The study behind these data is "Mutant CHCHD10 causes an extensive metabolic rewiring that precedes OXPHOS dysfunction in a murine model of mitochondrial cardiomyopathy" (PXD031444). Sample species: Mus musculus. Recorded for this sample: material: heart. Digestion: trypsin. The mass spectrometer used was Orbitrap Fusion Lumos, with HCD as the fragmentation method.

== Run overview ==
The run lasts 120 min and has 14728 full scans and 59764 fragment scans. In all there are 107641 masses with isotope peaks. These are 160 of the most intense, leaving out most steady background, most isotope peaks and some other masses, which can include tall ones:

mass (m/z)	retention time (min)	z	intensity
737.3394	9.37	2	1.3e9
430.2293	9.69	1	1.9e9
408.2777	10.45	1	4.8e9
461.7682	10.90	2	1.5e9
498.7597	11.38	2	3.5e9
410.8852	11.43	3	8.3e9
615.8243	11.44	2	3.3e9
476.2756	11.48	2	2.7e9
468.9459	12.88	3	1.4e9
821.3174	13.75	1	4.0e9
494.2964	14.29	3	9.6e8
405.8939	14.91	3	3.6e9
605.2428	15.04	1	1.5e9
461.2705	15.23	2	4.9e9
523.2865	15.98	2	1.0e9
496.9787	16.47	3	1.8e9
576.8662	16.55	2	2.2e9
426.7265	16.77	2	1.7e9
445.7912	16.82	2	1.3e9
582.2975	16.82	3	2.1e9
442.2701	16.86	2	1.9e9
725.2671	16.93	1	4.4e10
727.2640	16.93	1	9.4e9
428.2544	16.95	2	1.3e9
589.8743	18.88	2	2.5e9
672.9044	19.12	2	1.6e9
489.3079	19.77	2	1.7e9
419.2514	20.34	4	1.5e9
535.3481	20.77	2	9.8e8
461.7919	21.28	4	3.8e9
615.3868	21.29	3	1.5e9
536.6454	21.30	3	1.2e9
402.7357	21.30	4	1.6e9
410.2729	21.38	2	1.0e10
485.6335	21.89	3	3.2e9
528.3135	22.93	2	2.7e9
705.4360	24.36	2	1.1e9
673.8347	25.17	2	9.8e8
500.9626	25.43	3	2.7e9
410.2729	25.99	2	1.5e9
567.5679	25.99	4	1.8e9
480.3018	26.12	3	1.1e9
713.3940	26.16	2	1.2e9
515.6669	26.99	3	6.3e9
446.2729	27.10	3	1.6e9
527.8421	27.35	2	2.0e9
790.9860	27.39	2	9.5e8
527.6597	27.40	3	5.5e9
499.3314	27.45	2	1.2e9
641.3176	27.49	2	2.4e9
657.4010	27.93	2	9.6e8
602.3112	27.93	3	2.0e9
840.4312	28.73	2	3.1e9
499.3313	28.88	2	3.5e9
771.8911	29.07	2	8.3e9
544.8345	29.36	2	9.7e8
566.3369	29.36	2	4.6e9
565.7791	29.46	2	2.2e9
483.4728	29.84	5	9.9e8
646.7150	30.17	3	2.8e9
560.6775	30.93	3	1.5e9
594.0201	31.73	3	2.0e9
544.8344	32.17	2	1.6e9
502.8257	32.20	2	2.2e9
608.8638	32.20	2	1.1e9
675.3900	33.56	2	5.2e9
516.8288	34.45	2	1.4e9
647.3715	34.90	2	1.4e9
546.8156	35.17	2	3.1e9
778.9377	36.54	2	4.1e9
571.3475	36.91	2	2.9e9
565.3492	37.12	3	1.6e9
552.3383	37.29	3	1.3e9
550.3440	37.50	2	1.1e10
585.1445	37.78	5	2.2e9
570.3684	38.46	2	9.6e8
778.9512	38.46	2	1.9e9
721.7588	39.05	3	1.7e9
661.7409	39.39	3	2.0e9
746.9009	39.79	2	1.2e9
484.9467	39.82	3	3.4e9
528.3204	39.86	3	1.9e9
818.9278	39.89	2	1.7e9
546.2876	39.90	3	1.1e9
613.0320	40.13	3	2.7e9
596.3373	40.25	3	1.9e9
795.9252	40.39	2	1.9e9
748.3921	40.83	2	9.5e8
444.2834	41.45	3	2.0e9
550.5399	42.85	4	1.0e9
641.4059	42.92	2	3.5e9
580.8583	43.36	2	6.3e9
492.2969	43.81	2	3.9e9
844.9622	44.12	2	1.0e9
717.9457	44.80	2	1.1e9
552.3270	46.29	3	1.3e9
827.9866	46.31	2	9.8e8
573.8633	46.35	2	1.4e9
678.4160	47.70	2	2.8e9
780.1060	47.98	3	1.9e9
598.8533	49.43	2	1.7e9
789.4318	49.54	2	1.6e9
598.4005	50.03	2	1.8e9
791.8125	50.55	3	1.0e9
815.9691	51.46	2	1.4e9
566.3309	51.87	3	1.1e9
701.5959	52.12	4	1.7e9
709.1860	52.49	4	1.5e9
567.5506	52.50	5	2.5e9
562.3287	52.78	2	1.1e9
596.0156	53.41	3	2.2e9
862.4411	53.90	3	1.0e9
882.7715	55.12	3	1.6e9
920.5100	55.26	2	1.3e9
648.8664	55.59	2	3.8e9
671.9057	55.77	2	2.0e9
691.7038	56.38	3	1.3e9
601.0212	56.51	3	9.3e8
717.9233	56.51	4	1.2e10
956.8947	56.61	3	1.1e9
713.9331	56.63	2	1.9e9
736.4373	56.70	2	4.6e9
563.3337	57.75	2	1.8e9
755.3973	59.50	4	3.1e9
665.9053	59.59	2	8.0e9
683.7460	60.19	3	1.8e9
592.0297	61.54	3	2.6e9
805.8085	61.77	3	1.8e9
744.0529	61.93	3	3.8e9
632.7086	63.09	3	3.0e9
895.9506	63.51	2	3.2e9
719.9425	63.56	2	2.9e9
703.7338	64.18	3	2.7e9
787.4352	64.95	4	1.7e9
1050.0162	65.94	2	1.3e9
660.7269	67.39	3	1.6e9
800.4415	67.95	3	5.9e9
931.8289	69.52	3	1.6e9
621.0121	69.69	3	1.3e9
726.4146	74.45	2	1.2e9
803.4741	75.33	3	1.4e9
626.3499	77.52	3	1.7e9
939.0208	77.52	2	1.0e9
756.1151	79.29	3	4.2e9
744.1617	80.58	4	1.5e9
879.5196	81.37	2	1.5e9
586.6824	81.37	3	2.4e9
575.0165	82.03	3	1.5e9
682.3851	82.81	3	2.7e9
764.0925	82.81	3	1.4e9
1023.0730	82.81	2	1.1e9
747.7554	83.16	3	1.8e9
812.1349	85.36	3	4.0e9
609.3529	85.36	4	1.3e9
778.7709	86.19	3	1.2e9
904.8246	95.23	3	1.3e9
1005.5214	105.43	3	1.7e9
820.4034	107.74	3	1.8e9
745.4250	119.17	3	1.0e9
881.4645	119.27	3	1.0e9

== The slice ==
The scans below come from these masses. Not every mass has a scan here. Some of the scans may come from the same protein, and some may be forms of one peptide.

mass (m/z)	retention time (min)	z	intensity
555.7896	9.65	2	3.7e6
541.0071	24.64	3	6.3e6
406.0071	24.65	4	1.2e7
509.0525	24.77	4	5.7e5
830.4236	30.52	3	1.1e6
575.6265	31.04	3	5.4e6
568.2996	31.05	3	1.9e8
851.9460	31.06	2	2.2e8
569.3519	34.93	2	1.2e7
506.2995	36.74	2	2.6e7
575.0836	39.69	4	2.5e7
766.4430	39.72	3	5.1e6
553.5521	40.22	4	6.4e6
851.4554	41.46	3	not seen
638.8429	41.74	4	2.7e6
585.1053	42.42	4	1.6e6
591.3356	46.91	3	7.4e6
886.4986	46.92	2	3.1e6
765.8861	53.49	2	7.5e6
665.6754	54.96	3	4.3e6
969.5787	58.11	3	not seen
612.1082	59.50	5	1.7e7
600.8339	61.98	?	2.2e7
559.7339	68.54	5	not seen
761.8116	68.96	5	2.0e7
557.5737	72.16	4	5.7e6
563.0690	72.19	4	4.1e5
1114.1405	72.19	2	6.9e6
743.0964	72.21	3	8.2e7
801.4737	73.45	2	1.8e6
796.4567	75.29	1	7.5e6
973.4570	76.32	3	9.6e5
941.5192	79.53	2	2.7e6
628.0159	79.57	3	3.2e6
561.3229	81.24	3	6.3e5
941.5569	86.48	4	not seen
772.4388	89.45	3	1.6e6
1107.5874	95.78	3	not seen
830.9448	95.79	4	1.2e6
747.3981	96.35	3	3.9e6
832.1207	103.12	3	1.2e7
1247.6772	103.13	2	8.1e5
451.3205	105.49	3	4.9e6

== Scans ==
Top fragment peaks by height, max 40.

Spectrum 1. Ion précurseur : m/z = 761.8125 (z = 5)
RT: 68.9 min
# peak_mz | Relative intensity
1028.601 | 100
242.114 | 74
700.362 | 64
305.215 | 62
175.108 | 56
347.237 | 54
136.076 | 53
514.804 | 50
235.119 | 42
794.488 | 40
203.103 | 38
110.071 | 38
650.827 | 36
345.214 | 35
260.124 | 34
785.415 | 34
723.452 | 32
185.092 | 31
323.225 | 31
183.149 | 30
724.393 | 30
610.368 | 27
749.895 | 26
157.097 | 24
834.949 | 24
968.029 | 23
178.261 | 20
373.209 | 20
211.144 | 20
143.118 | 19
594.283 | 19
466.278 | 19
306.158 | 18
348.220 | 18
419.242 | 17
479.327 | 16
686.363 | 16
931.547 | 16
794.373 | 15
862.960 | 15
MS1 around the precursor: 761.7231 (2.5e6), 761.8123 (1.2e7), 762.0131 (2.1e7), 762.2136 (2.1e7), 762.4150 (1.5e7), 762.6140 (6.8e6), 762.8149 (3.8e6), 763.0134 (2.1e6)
Ranking: not identified

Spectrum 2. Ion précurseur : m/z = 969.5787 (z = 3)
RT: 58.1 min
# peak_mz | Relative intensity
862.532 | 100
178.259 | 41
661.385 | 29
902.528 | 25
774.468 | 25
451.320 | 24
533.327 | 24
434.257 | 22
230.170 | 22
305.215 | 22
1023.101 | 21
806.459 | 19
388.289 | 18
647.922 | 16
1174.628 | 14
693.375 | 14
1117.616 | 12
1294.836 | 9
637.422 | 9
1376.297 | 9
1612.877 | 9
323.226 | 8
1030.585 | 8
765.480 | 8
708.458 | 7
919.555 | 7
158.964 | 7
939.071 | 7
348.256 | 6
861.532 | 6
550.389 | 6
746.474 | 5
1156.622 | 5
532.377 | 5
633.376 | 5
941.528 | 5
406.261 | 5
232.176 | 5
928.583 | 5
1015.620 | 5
Ranking: {"(tmtpro)-EVQLQQSGPELVK(tmtpro)PGASVK(tmtpro)": "99%"}
From: Igh protein (Igh, Q91WR1) (or a close relative)
Peak identities:
y1	451.32
y2	550.39
y3	637.42
y4	708.46
y5	765.48
y6	862.53
y7	1294.84
y7^2	647.92
y13^2	939.07
b1	434.26
b2	533.33
b3	661.39
b4	774.47
b5	902.53
b6	1030.59
b7	1117.62
b12	1612.88
b13^2	1023.10
y2-H2O	532.38
b8-H2O	1156.62
a1	406.26
a4	746.47
whole tag	305.22

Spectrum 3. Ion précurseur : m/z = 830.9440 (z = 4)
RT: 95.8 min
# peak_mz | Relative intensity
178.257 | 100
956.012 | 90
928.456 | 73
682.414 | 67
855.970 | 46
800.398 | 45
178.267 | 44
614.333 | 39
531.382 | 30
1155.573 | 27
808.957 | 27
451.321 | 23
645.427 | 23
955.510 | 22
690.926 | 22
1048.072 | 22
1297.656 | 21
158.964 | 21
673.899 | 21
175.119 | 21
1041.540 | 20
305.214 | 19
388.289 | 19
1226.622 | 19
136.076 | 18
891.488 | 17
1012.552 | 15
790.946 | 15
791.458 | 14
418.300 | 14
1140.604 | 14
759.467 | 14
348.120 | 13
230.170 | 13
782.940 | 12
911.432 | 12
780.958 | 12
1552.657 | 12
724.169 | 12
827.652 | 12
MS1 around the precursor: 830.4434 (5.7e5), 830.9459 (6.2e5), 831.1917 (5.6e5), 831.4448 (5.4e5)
Ranking: {"(tmtpro)-LLNNGDK(tmtpro)W(diox)EAEIAANIQADYLYR": "90%"}
From: NADH dehydrogenase [ubiquinone] iron-sulfur protein 8, mitochondrial (Ndufs8, Q8K3J1)
Peak identities:
y1	175.12
y4	614.33
y6	800.40
y7	928.46
y8	1041.54
y9	1155.57
y10	1226.62
y11	1297.66
b1	418.30
b2	531.38
b3	645.43
b4	759.47
b7^2	682.41
b8^2	791.46
b9^2	855.97
b10^2	891.49
b11^2	956.01
b12^2	1012.55
b13^2	1048.07
b15^2	1140.60
y7-NH3	911.43
b7-NH3^2	673.90
b8-NH3^2	782.94
int. W(diox)E	348.12
imm(Y)	136.08
whole tag	305.21

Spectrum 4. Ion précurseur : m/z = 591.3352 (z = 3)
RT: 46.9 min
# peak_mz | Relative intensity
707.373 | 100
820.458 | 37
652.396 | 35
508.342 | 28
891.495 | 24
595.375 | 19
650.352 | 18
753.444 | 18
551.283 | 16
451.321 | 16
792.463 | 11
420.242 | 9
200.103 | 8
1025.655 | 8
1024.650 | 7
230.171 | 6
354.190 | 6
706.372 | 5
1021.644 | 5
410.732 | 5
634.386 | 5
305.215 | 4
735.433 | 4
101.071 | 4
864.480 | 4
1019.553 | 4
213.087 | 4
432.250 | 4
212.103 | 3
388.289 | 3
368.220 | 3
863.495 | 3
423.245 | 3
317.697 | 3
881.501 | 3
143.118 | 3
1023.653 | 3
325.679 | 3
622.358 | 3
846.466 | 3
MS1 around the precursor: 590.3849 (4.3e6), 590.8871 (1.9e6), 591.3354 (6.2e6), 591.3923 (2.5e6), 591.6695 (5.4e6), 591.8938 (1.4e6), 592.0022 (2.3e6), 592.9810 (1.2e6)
Ranking: {"(tmtpro)-DMVGIAQTGSGK(tmtpro)": "99%"}
From: Probable ATP-dependent RNA helicase DDX17 (Ddx17, Q501J6)
Peak identities:
y1	451.32
y2	508.34
y3	595.38
y4	652.40
y5	753.44
y6	881.50
b1	420.24
b2	551.28
b3	650.35
b4	707.37
b5	820.46
b6	891.50
b7	1019.55
y4-H2O	634.39
y4-H2O^2	317.70
y5-H2O	735.43
y5-H2O^2	368.22
y6-H2O	863.50
y6-NH3	864.48
y6-H2O^2	432.25
a3	622.36
a5	792.46
int. AQ	200.10
imm(Q)	101.07
whole tag	305.22

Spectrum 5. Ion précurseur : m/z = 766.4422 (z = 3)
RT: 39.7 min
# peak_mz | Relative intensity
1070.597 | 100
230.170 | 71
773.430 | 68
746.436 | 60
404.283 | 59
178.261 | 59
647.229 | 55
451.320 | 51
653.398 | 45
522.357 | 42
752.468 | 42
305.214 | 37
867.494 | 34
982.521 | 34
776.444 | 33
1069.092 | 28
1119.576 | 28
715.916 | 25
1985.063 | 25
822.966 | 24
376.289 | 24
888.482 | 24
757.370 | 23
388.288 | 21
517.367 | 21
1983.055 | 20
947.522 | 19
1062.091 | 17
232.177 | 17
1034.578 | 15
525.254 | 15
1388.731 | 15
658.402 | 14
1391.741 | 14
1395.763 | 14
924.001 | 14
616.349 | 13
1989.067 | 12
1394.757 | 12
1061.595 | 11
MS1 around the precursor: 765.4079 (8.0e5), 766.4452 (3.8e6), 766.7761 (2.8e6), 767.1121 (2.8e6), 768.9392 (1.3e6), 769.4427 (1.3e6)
Ranking: {"(tmtpro)-VINDK(tmtpro)HDDVMAK(tmtpro)": "99%"}
From: 26S proteasome non-ATPase regulatory subunit 1 (Psmd1, Q3TXS7)
Peak identities:
y1	451.32
y2	522.36
y3	653.40
y4	752.47
y5	867.49
y6	982.52
y7	1119.58
y8^2	776.44
y11^2	947.52
b1	404.28
b2	517.37
b4	746.44
b6^2	658.40
b7^2	715.92
b8^2	773.43
b9^2	822.97
b10^2	888.48
b11^2	924.00
a1	376.29
whole tag	305.21

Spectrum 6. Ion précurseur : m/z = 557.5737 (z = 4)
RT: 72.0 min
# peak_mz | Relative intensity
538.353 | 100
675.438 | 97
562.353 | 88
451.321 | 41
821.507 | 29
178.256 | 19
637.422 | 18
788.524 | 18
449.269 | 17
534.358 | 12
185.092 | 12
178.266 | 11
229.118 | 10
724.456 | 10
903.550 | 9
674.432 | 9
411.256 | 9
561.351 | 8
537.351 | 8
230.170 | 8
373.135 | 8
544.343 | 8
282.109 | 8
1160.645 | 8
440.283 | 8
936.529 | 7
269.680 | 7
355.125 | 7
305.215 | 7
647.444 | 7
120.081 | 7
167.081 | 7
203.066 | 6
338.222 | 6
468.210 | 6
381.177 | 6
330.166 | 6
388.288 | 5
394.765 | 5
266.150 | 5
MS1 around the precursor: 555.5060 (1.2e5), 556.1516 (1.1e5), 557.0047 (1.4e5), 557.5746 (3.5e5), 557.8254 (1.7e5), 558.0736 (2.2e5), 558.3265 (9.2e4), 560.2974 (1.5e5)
Ranking: {"(tmtpro)-GSLLIDSSTIDPSVSK(tmtpro)": "99%"}
From: 3-hydroxyisobutyrate dehydrogenase, mitochondrial (Hibadh, Q99L13)
Peak identities:
y1	451.32
y2	538.35
y2^2	269.68
y3	637.42
y4	724.46
y5	821.51
y5^2	411.26
y6	936.53
b2	449.27
b3	562.35
b4	675.44
b5	788.52
b6	903.55
b3-H2O	544.34
b9-H2O	1160.65
a3	534.36
a4	647.44
int. PS-H2O	167.08
int. PS	185.09
int. DS	203.07
int. ID	229.12
int. TID	330.17
whole tag	305.22

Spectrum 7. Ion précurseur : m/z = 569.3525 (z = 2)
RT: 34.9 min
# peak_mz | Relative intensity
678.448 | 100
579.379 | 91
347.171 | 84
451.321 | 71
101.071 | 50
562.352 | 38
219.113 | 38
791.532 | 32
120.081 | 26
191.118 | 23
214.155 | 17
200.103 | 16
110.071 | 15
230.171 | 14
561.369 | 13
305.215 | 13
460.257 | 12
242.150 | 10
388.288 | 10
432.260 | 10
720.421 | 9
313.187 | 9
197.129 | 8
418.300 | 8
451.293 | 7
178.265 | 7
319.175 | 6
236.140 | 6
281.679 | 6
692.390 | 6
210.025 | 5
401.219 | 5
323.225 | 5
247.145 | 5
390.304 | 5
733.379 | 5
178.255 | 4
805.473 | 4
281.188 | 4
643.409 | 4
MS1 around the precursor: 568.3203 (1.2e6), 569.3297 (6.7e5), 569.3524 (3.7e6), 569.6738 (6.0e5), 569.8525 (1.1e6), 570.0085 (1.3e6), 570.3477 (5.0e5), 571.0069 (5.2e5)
Ranking: {"FAQIVQK(tmtpro)": "98%"}
From: Mitochondrial import inner membrane translocase subunit Tim8 B (Timm8b, P62077)
Peak identities:
y1	451.32
y2	579.38
y3	678.45
y4	791.53
b2	219.11
b3	347.17
b4	460.26
y2-H2O	561.37
y2-NH3	562.35
a2	191.12
a3	319.18
a4	432.26
int. AQ	200.10
int. QI-CO	214.16
int. QI	242.15
int. AQI	313.19
imm(Q)	101.07
imm(F)	120.08
whole tag	305.22

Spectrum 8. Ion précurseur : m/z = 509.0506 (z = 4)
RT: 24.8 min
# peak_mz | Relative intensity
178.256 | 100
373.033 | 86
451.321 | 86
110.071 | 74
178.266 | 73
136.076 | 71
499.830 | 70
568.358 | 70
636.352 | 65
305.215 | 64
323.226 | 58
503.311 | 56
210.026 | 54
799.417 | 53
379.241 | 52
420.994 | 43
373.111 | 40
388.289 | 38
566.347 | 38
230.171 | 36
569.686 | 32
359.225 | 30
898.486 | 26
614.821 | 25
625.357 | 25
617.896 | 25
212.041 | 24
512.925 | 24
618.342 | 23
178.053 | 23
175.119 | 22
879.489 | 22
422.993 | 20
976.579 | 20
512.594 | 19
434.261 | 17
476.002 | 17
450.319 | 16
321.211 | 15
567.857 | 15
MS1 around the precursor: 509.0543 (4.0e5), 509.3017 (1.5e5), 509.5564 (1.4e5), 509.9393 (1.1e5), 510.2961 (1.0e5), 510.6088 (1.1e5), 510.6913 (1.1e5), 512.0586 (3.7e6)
Ranking: {"(tmtpro)-TETYVHK(tmtpro)DK(tmtpro)": "90%"}
From: Xin actin-binding repeat-containing protein 2 (Xirp2, Q4U4S6)
Peak identities:
y1	451.32
y2	566.35
y3^2	499.83
y4^2	568.36
y4^3	379.24
y5^2	617.90
b3	636.35
b4	799.42
b5	898.49
b3-H2O	618.34
imm(H)	110.07
imm(Y)	136.08
whole tag	305.22

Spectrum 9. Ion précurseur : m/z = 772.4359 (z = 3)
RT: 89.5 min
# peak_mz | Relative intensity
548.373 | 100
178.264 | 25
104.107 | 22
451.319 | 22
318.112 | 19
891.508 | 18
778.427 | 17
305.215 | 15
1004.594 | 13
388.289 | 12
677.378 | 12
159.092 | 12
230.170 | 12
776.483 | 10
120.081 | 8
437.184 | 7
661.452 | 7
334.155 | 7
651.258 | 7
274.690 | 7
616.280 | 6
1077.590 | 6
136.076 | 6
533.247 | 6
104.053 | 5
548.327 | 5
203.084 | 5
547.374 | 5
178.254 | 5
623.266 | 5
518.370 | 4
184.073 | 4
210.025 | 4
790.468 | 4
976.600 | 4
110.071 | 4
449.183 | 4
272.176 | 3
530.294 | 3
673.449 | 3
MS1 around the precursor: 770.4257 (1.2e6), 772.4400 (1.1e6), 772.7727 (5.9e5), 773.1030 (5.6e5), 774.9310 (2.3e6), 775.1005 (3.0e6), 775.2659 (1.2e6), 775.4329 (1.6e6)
Ranking: {"MADFWLTEK(tmtpro)DLIPK(tmtpro)": "99%"}
From: Large ribosomal subunit protein bL17m (Mrpl17, Q9D8P4)
Peak identities:
y1	451.32
y2	548.37
y2^2	274.69
y3	661.45
y8^2	776.48
b2	203.08
b3	318.11
b5	651.26
a5	623.27
int. FW	334.16
int. DFW	449.18
int. EK(tmtpro)D	677.38
int. TEK(tmtpro)D	778.43
imm(M)	104.05
imm(F)	120.08
imm(W)	159.09
whole tag	305.22

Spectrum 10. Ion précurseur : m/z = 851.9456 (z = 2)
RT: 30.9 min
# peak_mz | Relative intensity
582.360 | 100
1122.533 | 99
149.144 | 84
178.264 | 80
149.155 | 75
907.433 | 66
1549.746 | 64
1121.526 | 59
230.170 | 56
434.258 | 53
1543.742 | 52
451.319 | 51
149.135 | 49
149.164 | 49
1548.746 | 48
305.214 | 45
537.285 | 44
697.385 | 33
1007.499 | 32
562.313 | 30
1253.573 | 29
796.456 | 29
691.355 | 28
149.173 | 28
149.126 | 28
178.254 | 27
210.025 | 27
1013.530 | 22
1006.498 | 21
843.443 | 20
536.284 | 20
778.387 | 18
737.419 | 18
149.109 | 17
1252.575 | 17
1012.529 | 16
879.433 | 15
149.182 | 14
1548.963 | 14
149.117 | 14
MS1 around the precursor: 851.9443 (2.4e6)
Ranking: {"(tmtpro)-EQESEVDMK(tmtpro)": "99%"}
From: NADH dehydrogenase [ubiquinone] iron-sulfur protein 8, mitochondrial (Ndufs8, Q8K3J1)
Peak identities:
y1	451.32
y2	582.36
y3	697.39
y4	796.46
y6	1012.53
b1	434.26
b2	562.31
b3	691.36
b4	778.39
b5	907.43
b6	1006.50
b7	1121.53
b8	1252.58
a5	879.43
whole tag	305.21

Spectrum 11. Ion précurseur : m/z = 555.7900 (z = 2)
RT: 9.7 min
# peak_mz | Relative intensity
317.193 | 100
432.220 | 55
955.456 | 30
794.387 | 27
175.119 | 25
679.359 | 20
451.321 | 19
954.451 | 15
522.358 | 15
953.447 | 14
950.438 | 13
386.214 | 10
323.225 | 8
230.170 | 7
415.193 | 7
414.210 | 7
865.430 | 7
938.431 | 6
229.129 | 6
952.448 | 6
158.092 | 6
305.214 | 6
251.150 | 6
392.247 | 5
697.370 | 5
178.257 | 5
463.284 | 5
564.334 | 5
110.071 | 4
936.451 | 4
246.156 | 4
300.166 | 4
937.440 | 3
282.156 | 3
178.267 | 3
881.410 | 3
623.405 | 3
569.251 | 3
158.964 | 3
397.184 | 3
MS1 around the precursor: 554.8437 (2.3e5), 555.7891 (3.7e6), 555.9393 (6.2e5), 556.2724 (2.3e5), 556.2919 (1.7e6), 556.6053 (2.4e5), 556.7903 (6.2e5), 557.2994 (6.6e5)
Ranking: {"(tmtpro)-SATDN(deam)AAR": "99%"}
From: NADH dehydrogenase [ubiquinone] iron-sulfur protein 8, mitochondrial (Ndufs8, Q8K3J1)
Peak identities:
y1	175.12
y2	246.16
y3	317.19
y4	432.22
b1	392.25
b2	463.28
b3	564.33
b4	679.36
b5	794.39
b6	865.43
y1-NH3	158.09
y2-NH3	229.13
y3-NH3	300.17
y4-H2O	414.21
y4-NH3	415.19
whole tag	305.21

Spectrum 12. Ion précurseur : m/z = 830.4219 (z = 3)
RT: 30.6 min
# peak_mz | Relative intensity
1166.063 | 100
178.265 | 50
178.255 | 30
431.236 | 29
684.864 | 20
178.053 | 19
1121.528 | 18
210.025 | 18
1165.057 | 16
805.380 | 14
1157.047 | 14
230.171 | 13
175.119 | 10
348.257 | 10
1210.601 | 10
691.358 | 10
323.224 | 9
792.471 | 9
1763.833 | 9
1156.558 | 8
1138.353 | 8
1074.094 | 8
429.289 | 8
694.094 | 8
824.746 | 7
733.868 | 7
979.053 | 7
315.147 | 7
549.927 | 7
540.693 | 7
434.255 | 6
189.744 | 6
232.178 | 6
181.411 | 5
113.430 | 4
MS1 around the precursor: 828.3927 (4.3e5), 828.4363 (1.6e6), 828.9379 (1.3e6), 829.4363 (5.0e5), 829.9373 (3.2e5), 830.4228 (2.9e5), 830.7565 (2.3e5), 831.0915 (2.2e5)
Against scan 10, this peptide measures about 786.37 Da heavier. Recurring here: scan 10's b1, b3 and b7.
Ranking: {"(tmtpro)-EQESEVDMK(tmtpro)SATDNAAR": "90%"}
From: NADH dehydrogenase [ubiquinone] iron-sulfur protein 8, mitochondrial (Ndufs8, Q8K3J1)
Peak identities:
y1	175.12
y4	431.24
y8	805.38
y10^2	684.86
b1	434.26
b3	691.36
b7	1121.53
y11-NH3^2	733.87
parent-NH3^3	824.75

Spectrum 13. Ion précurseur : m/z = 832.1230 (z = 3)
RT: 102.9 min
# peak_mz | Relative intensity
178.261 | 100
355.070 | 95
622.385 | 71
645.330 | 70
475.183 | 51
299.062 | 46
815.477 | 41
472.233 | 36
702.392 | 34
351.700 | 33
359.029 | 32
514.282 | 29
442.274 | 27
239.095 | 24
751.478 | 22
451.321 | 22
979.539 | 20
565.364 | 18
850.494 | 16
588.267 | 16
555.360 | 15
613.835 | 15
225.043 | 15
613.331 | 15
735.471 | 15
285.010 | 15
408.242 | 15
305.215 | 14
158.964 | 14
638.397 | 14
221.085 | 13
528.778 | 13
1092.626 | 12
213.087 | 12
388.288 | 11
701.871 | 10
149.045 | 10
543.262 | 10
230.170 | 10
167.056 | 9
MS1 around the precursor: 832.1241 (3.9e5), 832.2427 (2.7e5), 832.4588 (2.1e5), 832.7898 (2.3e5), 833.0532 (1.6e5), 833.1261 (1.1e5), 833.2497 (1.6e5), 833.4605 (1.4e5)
Ranking: {"(tmtpro)-HLM(ox)LPDFDLLEDIGNK(tmtpro)": "99%"}
From: X-ray repair cross-complementing protein 5 (Xrcc5, P27641)
Peak identities:
y1	451.32
y2	565.36
y3	622.39
y4	735.47
y5	850.49
y6	979.54
y7	1092.63
b1	442.27
b2	555.36
b3	702.39
b3^2	351.70
b4	815.48
b4^2	408.24
b6^2	514.28
b8^2	645.33
b9^2	701.87
b3-CH4SO	638.40
b4-CH4SO	751.48
int. PD	213.09
int. PDFD	475.18
int. PDFDL	588.27
whole tag	305.22

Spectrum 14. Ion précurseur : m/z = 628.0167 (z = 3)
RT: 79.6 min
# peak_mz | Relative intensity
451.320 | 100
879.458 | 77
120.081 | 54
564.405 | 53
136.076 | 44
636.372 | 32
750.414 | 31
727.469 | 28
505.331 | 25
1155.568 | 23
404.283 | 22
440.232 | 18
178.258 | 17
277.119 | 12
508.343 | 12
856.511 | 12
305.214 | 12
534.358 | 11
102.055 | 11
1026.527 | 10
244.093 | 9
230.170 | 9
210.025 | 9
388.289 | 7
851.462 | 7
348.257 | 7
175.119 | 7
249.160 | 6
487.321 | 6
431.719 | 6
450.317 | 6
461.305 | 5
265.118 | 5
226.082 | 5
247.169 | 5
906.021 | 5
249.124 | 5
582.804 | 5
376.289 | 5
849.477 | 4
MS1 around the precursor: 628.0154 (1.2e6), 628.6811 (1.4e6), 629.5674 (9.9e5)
Ranking: {"(tmtpro)-VTMNEFEYLK(tmtpro)": "99%"}
From: RAC-alpha serine/threonine-protein kinase (Akt1, P31750)
Peak identities:
y1	451.32
y2	564.41
y3	727.47
y4	856.51
b1	404.28
b2	505.33
b3	636.37
b4	750.41
b5	879.46
b6	1026.53
b7	1155.57
b2-H2O	487.32
a1	376.29
a5	851.46
int. NE-H2O	226.08
int. NE	244.09
int. EF-CO	249.12
int. EF	277.12
imm(E)	102.06
imm(F)	120.08
imm(Y)	136.08
whole tag	305.21

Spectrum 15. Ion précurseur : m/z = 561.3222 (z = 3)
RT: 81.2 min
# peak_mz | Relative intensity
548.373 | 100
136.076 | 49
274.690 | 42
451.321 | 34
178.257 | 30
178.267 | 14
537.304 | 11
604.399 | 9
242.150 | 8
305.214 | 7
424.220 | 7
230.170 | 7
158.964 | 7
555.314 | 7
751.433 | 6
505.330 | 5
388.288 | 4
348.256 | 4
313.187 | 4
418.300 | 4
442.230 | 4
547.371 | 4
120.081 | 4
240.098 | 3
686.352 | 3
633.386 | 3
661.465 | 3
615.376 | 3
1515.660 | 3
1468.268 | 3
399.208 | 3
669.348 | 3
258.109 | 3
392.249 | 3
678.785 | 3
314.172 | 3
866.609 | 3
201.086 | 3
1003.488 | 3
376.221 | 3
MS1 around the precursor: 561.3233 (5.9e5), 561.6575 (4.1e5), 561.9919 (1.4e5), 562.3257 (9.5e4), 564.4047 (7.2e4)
Ranking: {"EALQLMATYLPK(tmtpro)": "99%"}
From: 26S proteasome non-ATPase regulatory subunit 1 (Psmd1, Q3TXS7)
Peak identities:
y1	451.32
y2	548.37
y2^2	274.69
b2	201.09
b3	314.17
b4	442.23
b5	555.31
b6	686.35
b4-H2O	424.22
b5-H2O	537.30
b9-H2O	1003.49
int. LQ	242.15
int. ALQ	313.19
imm(Y)	136.08
whole tag	305.21

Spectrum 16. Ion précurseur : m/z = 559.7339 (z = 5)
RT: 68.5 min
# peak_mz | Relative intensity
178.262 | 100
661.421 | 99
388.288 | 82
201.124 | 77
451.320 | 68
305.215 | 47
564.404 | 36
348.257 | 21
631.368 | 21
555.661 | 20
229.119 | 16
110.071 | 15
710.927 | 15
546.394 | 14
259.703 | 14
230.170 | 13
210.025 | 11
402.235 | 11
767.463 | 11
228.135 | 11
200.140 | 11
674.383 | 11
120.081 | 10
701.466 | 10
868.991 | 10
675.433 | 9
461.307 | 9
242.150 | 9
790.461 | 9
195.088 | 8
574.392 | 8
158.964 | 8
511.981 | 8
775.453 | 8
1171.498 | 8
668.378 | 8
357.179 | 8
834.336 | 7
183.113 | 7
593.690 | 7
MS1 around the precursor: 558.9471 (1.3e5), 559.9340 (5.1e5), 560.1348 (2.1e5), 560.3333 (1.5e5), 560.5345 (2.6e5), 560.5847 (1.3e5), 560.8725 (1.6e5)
Ranking: {"DLK(tmtpro)LENLMLDK(tmtpro)DGHIK(tmtpro)": "95%"}
From: RAC-alpha serine/threonine-protein kinase (Akt1, P31750) (or a close relative)
Peak identities:
y1	451.32
y2	564.40
y3	701.47
y7^2	710.93
y8^2	767.46
y8^3	511.98
y9^3	555.66
y12^3	674.38
b2	229.12
b3	661.42
b8^2	631.37
y2-H2O	546.39
a2	201.12
int. GH	195.09
int. NL-CO	200.14
int. NL	228.14
int. LEN	357.18
int. K(tmtpro)LE	675.43
imm(H)	110.07
whole tag	305.22

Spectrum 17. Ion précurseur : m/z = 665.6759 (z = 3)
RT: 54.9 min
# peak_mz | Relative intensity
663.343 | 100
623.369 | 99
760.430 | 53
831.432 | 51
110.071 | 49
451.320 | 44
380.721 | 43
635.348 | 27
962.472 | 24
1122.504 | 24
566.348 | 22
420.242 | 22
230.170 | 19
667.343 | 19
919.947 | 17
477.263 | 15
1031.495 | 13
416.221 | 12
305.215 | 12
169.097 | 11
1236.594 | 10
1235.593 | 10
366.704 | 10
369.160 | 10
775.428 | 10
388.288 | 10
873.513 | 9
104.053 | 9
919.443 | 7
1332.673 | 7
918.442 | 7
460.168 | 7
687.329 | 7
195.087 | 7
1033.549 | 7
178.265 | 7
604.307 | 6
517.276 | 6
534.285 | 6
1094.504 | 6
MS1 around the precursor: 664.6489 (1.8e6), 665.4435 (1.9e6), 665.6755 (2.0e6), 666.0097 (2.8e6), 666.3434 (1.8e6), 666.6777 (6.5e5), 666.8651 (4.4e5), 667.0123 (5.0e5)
Ranking: {"(tmtpro)-DGWPAMC(cam)IHGDK(tmtpro)": "99%"}
From: Probable ATP-dependent RNA helicase DDX17 (Ddx17, Q501J6)
Peak identities:
y1	451.32
y2	566.35
y3	623.37
y4	760.43
y4^2	380.72
y5	873.51
y6	1033.55
y6^2	517.28
y9	1332.67
b1	420.24
b2	477.26
b3	663.34
b5	831.43
b6	962.47
b7	1122.50
b8	1235.59
a3	635.35
a7	1094.50
int. PA	169.10
int. HG	195.09
int. PAMC(cam)	460.17
imm(M)	104.05
imm(H)	110.07
whole tag	305.22
b8 iso1	1236.59

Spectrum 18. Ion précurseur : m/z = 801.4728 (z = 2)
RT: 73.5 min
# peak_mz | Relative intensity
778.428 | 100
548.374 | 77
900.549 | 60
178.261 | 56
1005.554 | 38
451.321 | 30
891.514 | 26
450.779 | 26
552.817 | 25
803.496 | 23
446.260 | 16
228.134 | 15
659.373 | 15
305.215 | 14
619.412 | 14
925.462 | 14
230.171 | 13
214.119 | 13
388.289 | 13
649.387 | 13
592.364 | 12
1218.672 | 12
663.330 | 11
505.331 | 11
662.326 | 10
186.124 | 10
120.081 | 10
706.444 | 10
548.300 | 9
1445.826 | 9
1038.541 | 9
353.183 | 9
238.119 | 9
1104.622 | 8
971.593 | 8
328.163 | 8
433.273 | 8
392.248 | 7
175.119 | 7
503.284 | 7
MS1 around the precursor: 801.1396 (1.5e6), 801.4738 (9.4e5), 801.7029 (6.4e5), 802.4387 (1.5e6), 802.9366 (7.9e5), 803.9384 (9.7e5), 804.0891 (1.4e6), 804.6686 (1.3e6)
Ranking: {"(tmtpro)-QDVYDLLK(tmtpro)": "90%"}
From: 26S proteasome non-ATPase regulatory subunit 1 (Psmd1, Q3TXS7)
Peak identities:
y1	451.32
b1	433.27
b2	548.30
b5	925.46
b6	1038.54
whole tag	305.22
Probably mixed in: (tmtpro)-SISGEINVNVIAPPSAPK(tmtpro) (3+, m/z 801.14): b2 505.33, y2 548.37, b3 592.36, y3 619.41, b4 649.39, y4 706.44, b5 778.43, y5 803.50, b6 891.51, y6 900.55, b7 1005.55, b8 1104.62, b9 1218.67

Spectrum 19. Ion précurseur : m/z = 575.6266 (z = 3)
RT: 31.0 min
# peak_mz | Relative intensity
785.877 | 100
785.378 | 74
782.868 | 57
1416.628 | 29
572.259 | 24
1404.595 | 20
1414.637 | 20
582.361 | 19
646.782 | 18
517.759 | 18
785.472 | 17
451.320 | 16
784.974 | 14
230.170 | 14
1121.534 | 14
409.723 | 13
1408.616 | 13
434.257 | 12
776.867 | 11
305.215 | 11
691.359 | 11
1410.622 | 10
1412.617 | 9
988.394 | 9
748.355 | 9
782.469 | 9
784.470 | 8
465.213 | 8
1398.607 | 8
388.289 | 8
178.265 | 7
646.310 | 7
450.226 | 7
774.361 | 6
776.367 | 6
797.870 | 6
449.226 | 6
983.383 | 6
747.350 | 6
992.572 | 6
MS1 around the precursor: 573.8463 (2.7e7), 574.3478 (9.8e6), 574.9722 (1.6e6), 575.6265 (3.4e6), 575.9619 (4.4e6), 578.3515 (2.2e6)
Ranking: {"(tmtpro)-EQESEVDMK(tmtpro) with a sodium ion in place of a proton (+21.982 Da); the site is not settled": "40%", "anything else": "60%"}
From: NADH dehydrogenase [ubiquinone] iron-sulfur protein 8, mitochondrial (Ndufs8, Q8K3J1), if the peptide is right
Peak identities:
y1	451.32
y2	582.36
y4^2	409.72
y6^2	517.76
y8^2	646.31
b1	434.26
b3	691.36
whole tag	305.22

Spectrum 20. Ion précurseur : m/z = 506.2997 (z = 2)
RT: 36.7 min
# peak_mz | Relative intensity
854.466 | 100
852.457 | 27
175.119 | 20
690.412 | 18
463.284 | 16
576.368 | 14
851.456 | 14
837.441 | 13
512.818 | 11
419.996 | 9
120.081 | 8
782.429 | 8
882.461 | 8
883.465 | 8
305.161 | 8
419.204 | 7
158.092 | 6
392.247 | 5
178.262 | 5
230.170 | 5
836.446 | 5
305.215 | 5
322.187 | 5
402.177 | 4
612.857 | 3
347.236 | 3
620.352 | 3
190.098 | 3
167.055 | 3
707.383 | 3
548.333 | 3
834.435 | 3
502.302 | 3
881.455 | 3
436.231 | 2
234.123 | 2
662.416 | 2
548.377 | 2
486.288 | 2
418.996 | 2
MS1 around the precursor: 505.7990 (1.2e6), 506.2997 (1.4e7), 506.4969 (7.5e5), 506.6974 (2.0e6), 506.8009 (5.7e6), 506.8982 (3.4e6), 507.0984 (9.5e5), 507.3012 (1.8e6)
Ranking: {"(tmtpro)-SAIGGFR": "50%", "(tmtpro)-SAGIGFR": "25%", "anything else": "25%"}
Peak identities, taking the likeliest candidate:
y1	175.12
y2	322.19
y4	436.23
y6	620.35
b1	392.25
b2	463.28
b3	576.37
b5	690.41
y1-NH3	158.09
y2-NH3	305.16
y4-NH3	419.20
a3	548.38
a5	662.42
imm(F)	120.08
whole tag	305.22

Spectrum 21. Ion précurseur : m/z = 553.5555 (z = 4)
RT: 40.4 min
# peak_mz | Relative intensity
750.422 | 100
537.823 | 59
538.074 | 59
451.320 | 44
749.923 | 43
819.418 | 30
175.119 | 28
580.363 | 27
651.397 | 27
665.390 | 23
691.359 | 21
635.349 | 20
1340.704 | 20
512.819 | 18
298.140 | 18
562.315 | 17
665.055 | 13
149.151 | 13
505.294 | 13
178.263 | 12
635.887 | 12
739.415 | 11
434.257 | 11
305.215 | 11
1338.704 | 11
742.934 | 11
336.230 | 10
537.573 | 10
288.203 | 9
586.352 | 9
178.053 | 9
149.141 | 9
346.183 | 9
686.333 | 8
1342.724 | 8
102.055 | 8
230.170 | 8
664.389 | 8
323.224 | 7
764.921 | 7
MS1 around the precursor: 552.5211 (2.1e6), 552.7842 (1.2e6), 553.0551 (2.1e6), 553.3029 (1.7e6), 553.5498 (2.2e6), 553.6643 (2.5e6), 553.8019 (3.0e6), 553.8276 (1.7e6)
Ranking: {"(tmtpro)-EAGEQVASSPAEVAEK(tmtpro) via the M+1 peak": "90%"}
From: 3-hydroxyisobutyrate dehydrogenase, mitochondrial (Hibadh, Q99L13)
Peak identities:
y1	451.32
y2	580.36
y3	651.40
b1	434.26
b2	505.29
b3	562.32
b4	691.36
b5	819.42
int. PAE	298.14
imm(E)	102.06
whole tag	305.22

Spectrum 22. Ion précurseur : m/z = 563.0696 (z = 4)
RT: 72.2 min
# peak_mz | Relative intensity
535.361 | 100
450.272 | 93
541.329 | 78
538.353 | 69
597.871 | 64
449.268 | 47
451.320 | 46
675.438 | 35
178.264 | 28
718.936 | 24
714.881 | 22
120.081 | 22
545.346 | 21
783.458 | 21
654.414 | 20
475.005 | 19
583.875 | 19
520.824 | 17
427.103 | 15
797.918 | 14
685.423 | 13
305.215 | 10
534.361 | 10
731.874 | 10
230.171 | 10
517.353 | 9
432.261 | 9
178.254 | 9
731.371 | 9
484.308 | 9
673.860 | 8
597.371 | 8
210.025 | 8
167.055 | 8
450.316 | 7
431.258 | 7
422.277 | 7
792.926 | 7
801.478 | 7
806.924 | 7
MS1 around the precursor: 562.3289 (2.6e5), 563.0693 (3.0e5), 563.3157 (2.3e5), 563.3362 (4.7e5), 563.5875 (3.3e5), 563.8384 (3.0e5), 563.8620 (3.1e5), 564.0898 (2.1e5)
Ranking: {"(tmtpro)-GSLLIDSSTIDPSVSK(tmtpro) + a sodium ion in place of a proton (+21.982 Da) (site open)": "40%", "anything else": "60%"}
From: 3-hydroxyisobutyrate dehydrogenase, mitochondrial (Hibadh, Q99L13), if the peptide is right
Peak identities:
y1	451.32
y2	538.35
y10^2	673.86
y11^2	731.37
b2	449.27
b4	675.44
b2-H2O	431.26
a3	534.36
whole tag	305.22
y11^2 iso1	731.87

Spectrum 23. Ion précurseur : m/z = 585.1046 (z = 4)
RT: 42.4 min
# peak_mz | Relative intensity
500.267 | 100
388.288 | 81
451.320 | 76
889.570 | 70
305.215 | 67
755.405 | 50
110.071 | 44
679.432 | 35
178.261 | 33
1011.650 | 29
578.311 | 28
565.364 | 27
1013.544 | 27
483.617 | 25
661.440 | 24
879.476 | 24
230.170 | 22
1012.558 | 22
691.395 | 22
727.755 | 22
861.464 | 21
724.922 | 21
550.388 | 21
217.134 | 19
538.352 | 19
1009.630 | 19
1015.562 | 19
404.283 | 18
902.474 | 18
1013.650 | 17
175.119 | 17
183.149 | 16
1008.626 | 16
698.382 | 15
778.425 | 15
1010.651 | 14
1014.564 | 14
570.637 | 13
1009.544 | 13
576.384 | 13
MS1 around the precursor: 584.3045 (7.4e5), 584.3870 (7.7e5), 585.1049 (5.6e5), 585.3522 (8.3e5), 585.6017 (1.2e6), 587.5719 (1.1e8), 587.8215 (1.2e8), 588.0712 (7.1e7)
Ranking: {"(tmtpro)-DSALSTHK(tmtpro)PIEVK(tmtpro)": "99%"}
From: Isoform 2 of LIM domain-binding protein 3 (Ldb3, Q9JKS4-2) (or a close relative)
Peak identities:
y1	451.32
y2	550.39
y3	679.43
y5	889.57
y6^2	661.44
b3	578.31
b4	691.40
b5	778.43
b6	879.48
b8^2	724.92
b8^3	483.62
b6-H2O	861.46
imm(H)	110.07
whole tag	305.22

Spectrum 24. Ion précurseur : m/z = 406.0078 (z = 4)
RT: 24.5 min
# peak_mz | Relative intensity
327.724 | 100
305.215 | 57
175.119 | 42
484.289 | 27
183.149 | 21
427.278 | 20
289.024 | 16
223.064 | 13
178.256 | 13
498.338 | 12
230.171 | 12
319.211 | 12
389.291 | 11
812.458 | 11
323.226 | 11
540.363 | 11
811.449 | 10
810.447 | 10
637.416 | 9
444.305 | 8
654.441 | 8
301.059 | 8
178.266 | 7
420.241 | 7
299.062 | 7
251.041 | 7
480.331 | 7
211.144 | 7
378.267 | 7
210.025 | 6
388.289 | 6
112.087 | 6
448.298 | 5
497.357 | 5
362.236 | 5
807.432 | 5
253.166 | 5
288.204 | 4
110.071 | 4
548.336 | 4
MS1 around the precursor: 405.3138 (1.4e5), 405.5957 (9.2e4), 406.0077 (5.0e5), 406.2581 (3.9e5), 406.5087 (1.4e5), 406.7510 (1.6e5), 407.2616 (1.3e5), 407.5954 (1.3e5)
Ranking: {"(tmtpro)-DK(tmtpro)DPILRR": "99%"}
From: 26S proteasome non-ATPase regulatory subunit 1 (Psmd1, Q3TXS7)
Peak identities:
y1	175.12
y3	444.31
y5	654.44
y5^2	327.72
b1	420.24
b3^2	484.29
y3-NH3	427.28
y4-NH3	540.36
y5-NH3	637.42
y5-NH3^2	319.21
int. PI-CO	183.15
int. PI	211.14
int. PILR	480.33
int. K(tmtpro)D	548.34
imm(R-NH3)	112.09
whole tag	305.22

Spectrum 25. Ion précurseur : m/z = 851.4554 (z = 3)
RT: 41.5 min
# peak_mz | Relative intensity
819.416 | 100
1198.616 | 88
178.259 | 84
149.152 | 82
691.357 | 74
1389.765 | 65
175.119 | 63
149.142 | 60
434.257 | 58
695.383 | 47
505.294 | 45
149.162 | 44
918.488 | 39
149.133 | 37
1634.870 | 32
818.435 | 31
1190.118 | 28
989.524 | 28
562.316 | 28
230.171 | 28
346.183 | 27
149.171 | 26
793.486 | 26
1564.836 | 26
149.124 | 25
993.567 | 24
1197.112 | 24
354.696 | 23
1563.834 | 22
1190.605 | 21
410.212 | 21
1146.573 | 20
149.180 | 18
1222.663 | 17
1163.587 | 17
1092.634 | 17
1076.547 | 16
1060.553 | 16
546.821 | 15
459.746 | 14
Ranking: {"(tmtpro)-EAGEQVASSPAEVAEK(tmtpro)ADR": "99%"}
From: 3-hydroxyisobutyrate dehydrogenase, mitochondrial (Hibadh, Q99L13)
Peak identities:
y1	175.12
y4	793.49
y6	993.57
y7	1092.63
y7^2	546.82
y10	1389.77
y10^2	695.38
y12	1563.83
y13	1634.87
b1	434.26
b2	505.29
b3	562.32
b4	691.36
b5	819.42
b6	918.49
b7	989.52
b8	1076.55
b9	1163.59
y12 iso1	1564.84

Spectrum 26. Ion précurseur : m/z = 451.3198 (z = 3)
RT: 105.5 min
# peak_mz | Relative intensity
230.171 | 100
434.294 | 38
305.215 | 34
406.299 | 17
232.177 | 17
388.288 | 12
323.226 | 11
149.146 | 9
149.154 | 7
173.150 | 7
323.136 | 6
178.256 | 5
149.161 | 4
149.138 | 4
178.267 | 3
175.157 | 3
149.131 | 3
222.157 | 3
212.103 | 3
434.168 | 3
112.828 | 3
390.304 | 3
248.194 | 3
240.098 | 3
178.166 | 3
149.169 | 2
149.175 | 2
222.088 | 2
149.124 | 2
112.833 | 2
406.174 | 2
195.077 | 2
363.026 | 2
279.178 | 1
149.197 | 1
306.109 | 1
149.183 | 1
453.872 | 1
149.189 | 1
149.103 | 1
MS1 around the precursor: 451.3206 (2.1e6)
Ranking: unknown

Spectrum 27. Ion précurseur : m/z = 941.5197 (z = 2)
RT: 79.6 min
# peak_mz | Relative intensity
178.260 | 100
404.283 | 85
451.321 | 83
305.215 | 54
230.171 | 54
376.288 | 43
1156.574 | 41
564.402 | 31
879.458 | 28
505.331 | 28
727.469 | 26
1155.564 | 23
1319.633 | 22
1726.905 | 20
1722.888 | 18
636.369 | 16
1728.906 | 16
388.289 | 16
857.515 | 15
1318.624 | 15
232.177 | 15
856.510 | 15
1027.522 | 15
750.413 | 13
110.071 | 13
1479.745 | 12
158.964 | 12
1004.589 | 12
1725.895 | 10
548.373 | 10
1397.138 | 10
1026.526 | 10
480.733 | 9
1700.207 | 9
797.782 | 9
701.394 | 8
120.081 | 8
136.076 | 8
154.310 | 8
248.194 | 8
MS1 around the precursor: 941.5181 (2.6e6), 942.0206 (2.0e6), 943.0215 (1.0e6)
Same neutral mass as scan 14, at another charge and at about the same time. Shared peaks include that scan's b4, b5, b6, b7, y1, y2, y3 and y4.
Ranking: {"(tmtpro)-VTMNEFEYLK(tmtpro)": "99%"}
From: RAC-alpha serine/threonine-protein kinase (Akt1, P31750)
Peak identities:
y1	451.32
y2	564.40
y3	727.47
y4	856.51
b1	404.28
b2	505.33
b3	636.37
b4	750.41
b5	879.46
b6	1026.53
b7	1155.56
b8	1318.62
a1	376.29
imm(F)	120.08
imm(Y)	136.08
whole tag	305.22
y4 iso1	857.52
b8 iso1	1319.63

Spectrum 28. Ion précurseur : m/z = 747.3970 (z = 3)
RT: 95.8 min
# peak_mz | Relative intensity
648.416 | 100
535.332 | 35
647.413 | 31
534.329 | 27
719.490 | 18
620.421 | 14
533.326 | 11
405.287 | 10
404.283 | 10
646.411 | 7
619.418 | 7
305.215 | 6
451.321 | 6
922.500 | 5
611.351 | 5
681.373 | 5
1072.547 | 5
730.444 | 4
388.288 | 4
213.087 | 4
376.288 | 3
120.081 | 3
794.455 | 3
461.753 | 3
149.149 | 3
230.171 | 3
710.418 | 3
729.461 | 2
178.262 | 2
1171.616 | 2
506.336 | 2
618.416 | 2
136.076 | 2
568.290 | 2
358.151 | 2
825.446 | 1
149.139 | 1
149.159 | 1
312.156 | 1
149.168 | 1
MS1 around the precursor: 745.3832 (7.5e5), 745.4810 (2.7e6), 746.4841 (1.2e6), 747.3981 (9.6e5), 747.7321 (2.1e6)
Ranking: {"HGYPLILYDVFPDVC(cam)K(tmtpro)": "90%"}
From: 3-hydroxyisobutyrate dehydrogenase, mitochondrial (Hibadh, Q99L13)
Peak identities:
y1	451.32
y2	611.35
y3	710.42
y4	825.45
y5	922.50
y5^2	461.75
b3	358.15
b5	568.29
b6	681.37
b7	794.46
b9	1072.55
b10	1171.62
imm(F)	120.08
imm(Y)	136.08
whole tag	305.22

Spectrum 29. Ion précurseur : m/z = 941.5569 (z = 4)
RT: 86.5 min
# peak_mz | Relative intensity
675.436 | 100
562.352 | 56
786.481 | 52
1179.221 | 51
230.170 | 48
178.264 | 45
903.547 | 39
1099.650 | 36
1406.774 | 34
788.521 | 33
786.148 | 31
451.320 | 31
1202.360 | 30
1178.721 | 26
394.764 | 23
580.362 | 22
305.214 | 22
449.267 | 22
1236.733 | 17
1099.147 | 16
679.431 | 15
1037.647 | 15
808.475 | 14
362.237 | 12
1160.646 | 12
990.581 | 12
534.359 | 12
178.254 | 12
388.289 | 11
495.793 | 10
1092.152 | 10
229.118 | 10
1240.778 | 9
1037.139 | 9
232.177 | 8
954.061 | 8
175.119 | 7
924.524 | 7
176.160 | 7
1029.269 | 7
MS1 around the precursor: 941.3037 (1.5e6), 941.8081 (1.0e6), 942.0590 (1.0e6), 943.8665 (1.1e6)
Ranking: {"(tmtpro)-GSLLIDSSTIDPSVSK(tmtpro)ELAK(tmtpro)EVEK(tmtpro) via the M+1 peak": "99%"}
From: 3-hydroxyisobutyrate dehydrogenase, mitochondrial (Hibadh, Q99L13)
Peak identities:
y1	451.32
y2	580.36
y3	679.43
y4	808.48
y5	1240.78
y10^2	1037.14
y13^2	1178.72
y13^3	786.15
b1	362.24
b2	449.27
b3	562.35
b4	675.44
b5	788.52
b6	903.55
b7	990.58
b11	1406.77
b9-H2O	1160.65
a3	534.36
int. ID	229.12
whole tag	305.21
y13^3 iso1	786.48
y10^2 iso1	1037.65
y13^2 iso1	1179.22

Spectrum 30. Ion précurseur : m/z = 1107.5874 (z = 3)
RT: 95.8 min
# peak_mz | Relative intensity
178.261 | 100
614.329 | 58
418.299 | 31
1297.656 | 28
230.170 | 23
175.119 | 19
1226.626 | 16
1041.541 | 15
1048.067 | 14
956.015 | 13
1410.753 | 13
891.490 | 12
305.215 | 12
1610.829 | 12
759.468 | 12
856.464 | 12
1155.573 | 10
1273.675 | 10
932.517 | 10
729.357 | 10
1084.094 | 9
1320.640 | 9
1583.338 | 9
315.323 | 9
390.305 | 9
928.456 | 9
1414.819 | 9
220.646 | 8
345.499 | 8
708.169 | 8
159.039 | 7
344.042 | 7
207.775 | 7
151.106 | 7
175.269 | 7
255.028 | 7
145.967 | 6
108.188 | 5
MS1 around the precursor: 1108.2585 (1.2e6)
Same neutral mass as scan 3, in a different charge state and at about the same time. Recurring here: scan 3's b13^2, y1, y4, y7, y8, y9, y10 and y11.
Ranking: {"(tmtpro)-LLNNGDK(tmtpro)W(diox)EAEIAANIQADYLYR": "85%", "anything else": "15%"}
From: NADH dehydrogenase [ubiquinone] iron-sulfur protein 8, mitochondrial (Ndufs8, Q8K3J1)
Peak identities:
y1	175.12
y4	614.33
y5	729.36
y7	928.46
y8	1041.54
y9	1155.57
y10	1226.63
y11	1297.66
y12	1410.75
y14	1610.83
b1	418.30
b4	759.47
b10^2	891.49
b11^2	956.02
b13^2	1048.07
a1	390.31
whole tag	305.22

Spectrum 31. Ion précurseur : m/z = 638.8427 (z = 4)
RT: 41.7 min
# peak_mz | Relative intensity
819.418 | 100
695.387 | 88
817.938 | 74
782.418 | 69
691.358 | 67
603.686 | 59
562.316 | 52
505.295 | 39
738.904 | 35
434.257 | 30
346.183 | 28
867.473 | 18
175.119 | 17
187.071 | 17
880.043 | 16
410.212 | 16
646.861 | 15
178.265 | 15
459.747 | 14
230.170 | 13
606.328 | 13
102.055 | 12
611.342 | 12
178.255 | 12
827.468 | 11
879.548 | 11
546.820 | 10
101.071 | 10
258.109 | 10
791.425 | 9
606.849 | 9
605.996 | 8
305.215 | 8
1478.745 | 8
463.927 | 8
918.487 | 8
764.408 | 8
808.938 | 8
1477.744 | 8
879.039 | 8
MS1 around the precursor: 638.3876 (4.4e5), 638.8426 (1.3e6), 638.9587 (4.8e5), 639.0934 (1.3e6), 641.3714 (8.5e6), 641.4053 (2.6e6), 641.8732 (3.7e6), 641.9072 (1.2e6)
Same neutral mass as scan 25, in a different charge state and at about the same time. Recurring here: scan 25's b2, b3, b4, b5, b6, y1, y7^2 and y10^2.
Ranking: {"(tmtpro)-EAGEQVASSPAEVAEK(tmtpro)ADR": "99%"}
From: 3-hydroxyisobutyrate dehydrogenase, mitochondrial (Hibadh, Q99L13)
Peak identities:
y1	175.12
y7^2	546.82
y8^2	611.34
y9^2	646.86
y10^2	695.39
y10^3	463.93
y11^2	738.90
y12^2	782.42
y13^2	817.94
y14^2	867.47
b1	434.26
b2	505.30
b3	562.32
b4	691.36
b5	819.42
b6	918.49
y13-H2O^2	808.94
a5	791.43
int. GE	187.07
int. EQ	258.11
imm(Q)	101.07
imm(E)	102.06
whole tag	305.22

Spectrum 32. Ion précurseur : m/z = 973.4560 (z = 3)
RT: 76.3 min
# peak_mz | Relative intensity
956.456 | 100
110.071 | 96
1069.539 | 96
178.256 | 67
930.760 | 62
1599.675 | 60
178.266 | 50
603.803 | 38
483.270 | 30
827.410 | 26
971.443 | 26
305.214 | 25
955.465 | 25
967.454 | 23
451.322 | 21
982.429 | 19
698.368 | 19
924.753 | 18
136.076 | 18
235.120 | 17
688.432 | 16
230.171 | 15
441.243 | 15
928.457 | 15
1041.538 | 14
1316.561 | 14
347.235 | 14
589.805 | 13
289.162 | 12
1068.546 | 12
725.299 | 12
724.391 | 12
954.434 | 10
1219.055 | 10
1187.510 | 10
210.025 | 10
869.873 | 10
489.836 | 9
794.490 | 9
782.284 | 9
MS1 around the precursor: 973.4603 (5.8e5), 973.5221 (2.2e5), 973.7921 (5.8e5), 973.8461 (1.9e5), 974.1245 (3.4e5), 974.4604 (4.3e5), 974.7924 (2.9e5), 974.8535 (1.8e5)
Ranking: {"(tmtpro)-YTEEELHIPADETDFVC(cam)FEGGR": "99%"}
From: Transport and Golgi organization protein 1 homolog (Mia3, Q8BI84)
Peak identities:
y3	289.16
y6	725.30
y8	971.44
y10	1187.51
y11	1316.56
y14	1599.68
b3	698.37
b4	827.41
b5	956.46
b6	1069.54
b7^2	603.80
a5	928.46
a6	1041.54
parent-H2O^3	967.45
imm(H)	110.07
imm(Y)	136.08
whole tag	305.21

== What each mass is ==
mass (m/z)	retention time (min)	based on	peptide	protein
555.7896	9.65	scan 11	(tmtpro)-SATDN(deam)AAR	Ndufs8
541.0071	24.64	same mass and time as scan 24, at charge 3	(tmtpro)-DK(tmtpro)DPILRR	Psmd1
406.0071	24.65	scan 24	(tmtpro)-DK(tmtpro)DPILRR	Psmd1
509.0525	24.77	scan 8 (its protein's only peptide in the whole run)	(tmtpro)-TETYVHK(tmtpro)DK(tmtpro)	Xirp2 (rests on one peptide)
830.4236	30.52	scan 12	(tmtpro)-EQESEVDMK(tmtpro)SATDNAAR	Ndufs8
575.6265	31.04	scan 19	(tmtpro)-EQESEVDMK(tmtpro) + a sodium ion in place of a proton (+21.982 Da) (site open) (only a guess)	Ndufs8, if the peptide is right
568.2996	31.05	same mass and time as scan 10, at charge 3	(tmtpro)-EQESEVDMK(tmtpro)	Ndufs8
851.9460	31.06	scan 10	(tmtpro)-EQESEVDMK(tmtpro)	Ndufs8
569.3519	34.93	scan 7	FAQIVQK(tmtpro)	Timm8b
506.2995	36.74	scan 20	(tmtpro)-SAIGGFR (only a guess)	-
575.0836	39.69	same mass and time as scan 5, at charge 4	(tmtpro)-VINDK(tmtpro)HDDVMAK(tmtpro)	Psmd1
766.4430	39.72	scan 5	(tmtpro)-VINDK(tmtpro)HDDVMAK(tmtpro)	Psmd1
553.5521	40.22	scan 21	(tmtpro)-EAGEQVASSPAEVAEK(tmtpro) via the M+1 peak	Hibadh
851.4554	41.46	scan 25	(tmtpro)-EAGEQVASSPAEVAEK(tmtpro)ADR	Hibadh
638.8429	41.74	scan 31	(tmtpro)-EAGEQVASSPAEVAEK(tmtpro)ADR	Hibadh
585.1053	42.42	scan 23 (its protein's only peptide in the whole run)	(tmtpro)-DSALSTHK(tmtpro)PIEVK(tmtpro)	Ldb3 (or a close relative) (rests on one peptide)
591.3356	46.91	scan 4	(tmtpro)-DMVGIAQTGSGK(tmtpro)	Ddx17
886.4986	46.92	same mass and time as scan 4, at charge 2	(tmtpro)-DMVGIAQTGSGK(tmtpro)	Ddx17
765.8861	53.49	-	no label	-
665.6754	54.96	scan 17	(tmtpro)-DGWPAMC(cam)IHGDK(tmtpro)	Ddx17
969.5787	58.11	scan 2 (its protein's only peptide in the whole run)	(tmtpro)-EVQLQQSGPELVK(tmtpro)PGASVK(tmtpro)	Igh (or a close relative) (rests on one peptide)
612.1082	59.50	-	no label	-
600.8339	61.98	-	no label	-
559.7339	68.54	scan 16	DLK(tmtpro)LENLMLDK(tmtpro)DGHIK(tmtpro)	Akt1 (or a close relative)
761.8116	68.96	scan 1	no label	-
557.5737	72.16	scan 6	(tmtpro)-GSLLIDSSTIDPSVSK(tmtpro)	Hibadh
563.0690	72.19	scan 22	(tmtpro)-GSLLIDSSTIDPSVSK(tmtpro) plus a sodium ion in place of a proton (+21.982 Da), site not determined (only a guess)	Hibadh, if the peptide is right
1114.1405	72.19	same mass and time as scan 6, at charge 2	(tmtpro)-GSLLIDSSTIDPSVSK(tmtpro)	Hibadh
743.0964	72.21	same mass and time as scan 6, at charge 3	(tmtpro)-GSLLIDSSTIDPSVSK(tmtpro)	Hibadh
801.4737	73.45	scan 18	(tmtpro)-QDVYDLLK(tmtpro)	Psmd1
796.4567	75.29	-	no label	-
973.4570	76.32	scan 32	(tmtpro)-YTEEELHIPADETDFVC(cam)FEGGR	Mia3
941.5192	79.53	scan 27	(tmtpro)-VTMNEFEYLK(tmtpro)	Akt1
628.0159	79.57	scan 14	(tmtpro)-VTMNEFEYLK(tmtpro)	Akt1
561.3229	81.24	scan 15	EALQLMATYLPK(tmtpro)	Psmd1
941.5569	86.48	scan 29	(tmtpro)-GSLLIDSSTIDPSVSK(tmtpro)ELAK(tmtpro)EVEK(tmtpro) via the M+1 peak	Hibadh
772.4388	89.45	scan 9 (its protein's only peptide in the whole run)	MADFWLTEK(tmtpro)DLIPK(tmtpro)	Mrpl17 (rests on one peptide)
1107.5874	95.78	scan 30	(tmtpro)-LLNNGDK(tmtpro)W(diox)EAEIAANIQADYLYR	Ndufs8
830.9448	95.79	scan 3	(tmtpro)-LLNNGDK(tmtpro)W(diox)EAEIAANIQADYLYR	Ndufs8
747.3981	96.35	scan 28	HGYPLILYDVFPDVC(cam)K(tmtpro)	Hibadh
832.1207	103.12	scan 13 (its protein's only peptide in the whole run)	(tmtpro)-HLM(ox)LPDFDLLEDIGNK(tmtpro)	Xrcc5 (rests on one peptide)
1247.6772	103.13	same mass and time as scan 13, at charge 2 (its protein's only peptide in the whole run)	(tmtpro)-HLM(ox)LPDFDLLEDIGNK(tmtpro)	Xrcc5 (rests on one peptide)
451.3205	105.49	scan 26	no label	-

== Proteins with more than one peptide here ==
- Scans 3, 10, 11, 12 and 30: 4 peptides of NADH dehydrogenase [ubiquinone] iron-sulfur protein 8, mitochondrial (Ndufs8, Q8K3J1). These scans cover residues 43-59 and 190-212 of its 212 residues. Scan 19 may belong here too.
- Scans 4 and 17: 2 peptides of Probable ATP-dependent RNA helicase DDX17 (Ddx17, Q501J6). These scans cover residues 131-142 and 362-373 of its 650 residues.
- Scans 5, 15, 18 and 24: 4 peptides of 26S proteasome non-ATPase regulatory subunit 1 (Psmd1, Q3TXS7). These scans cover residues 418-429, 491-498, 573-580 and 716-727 of its 953 residues.
- Scans 6, 21, 25, 28, 29 and 31: 5 peptides of 3-hydroxyisobutyrate dehydrogenase, mitochondrial (Hibadh, Q99L13). These scans cover residues 60-75, 79-97 and 125-148 of its 335 residues. Scan 22 may belong here too.
- Scans 14, 16 and 27: 2 peptides of RAC-alpha serine/threonine-protein kinase (Akt1, P31750). These scans cover residues 145-154 and 274-289 of its 480 residues. 1 of the peptides could also come from a close relative.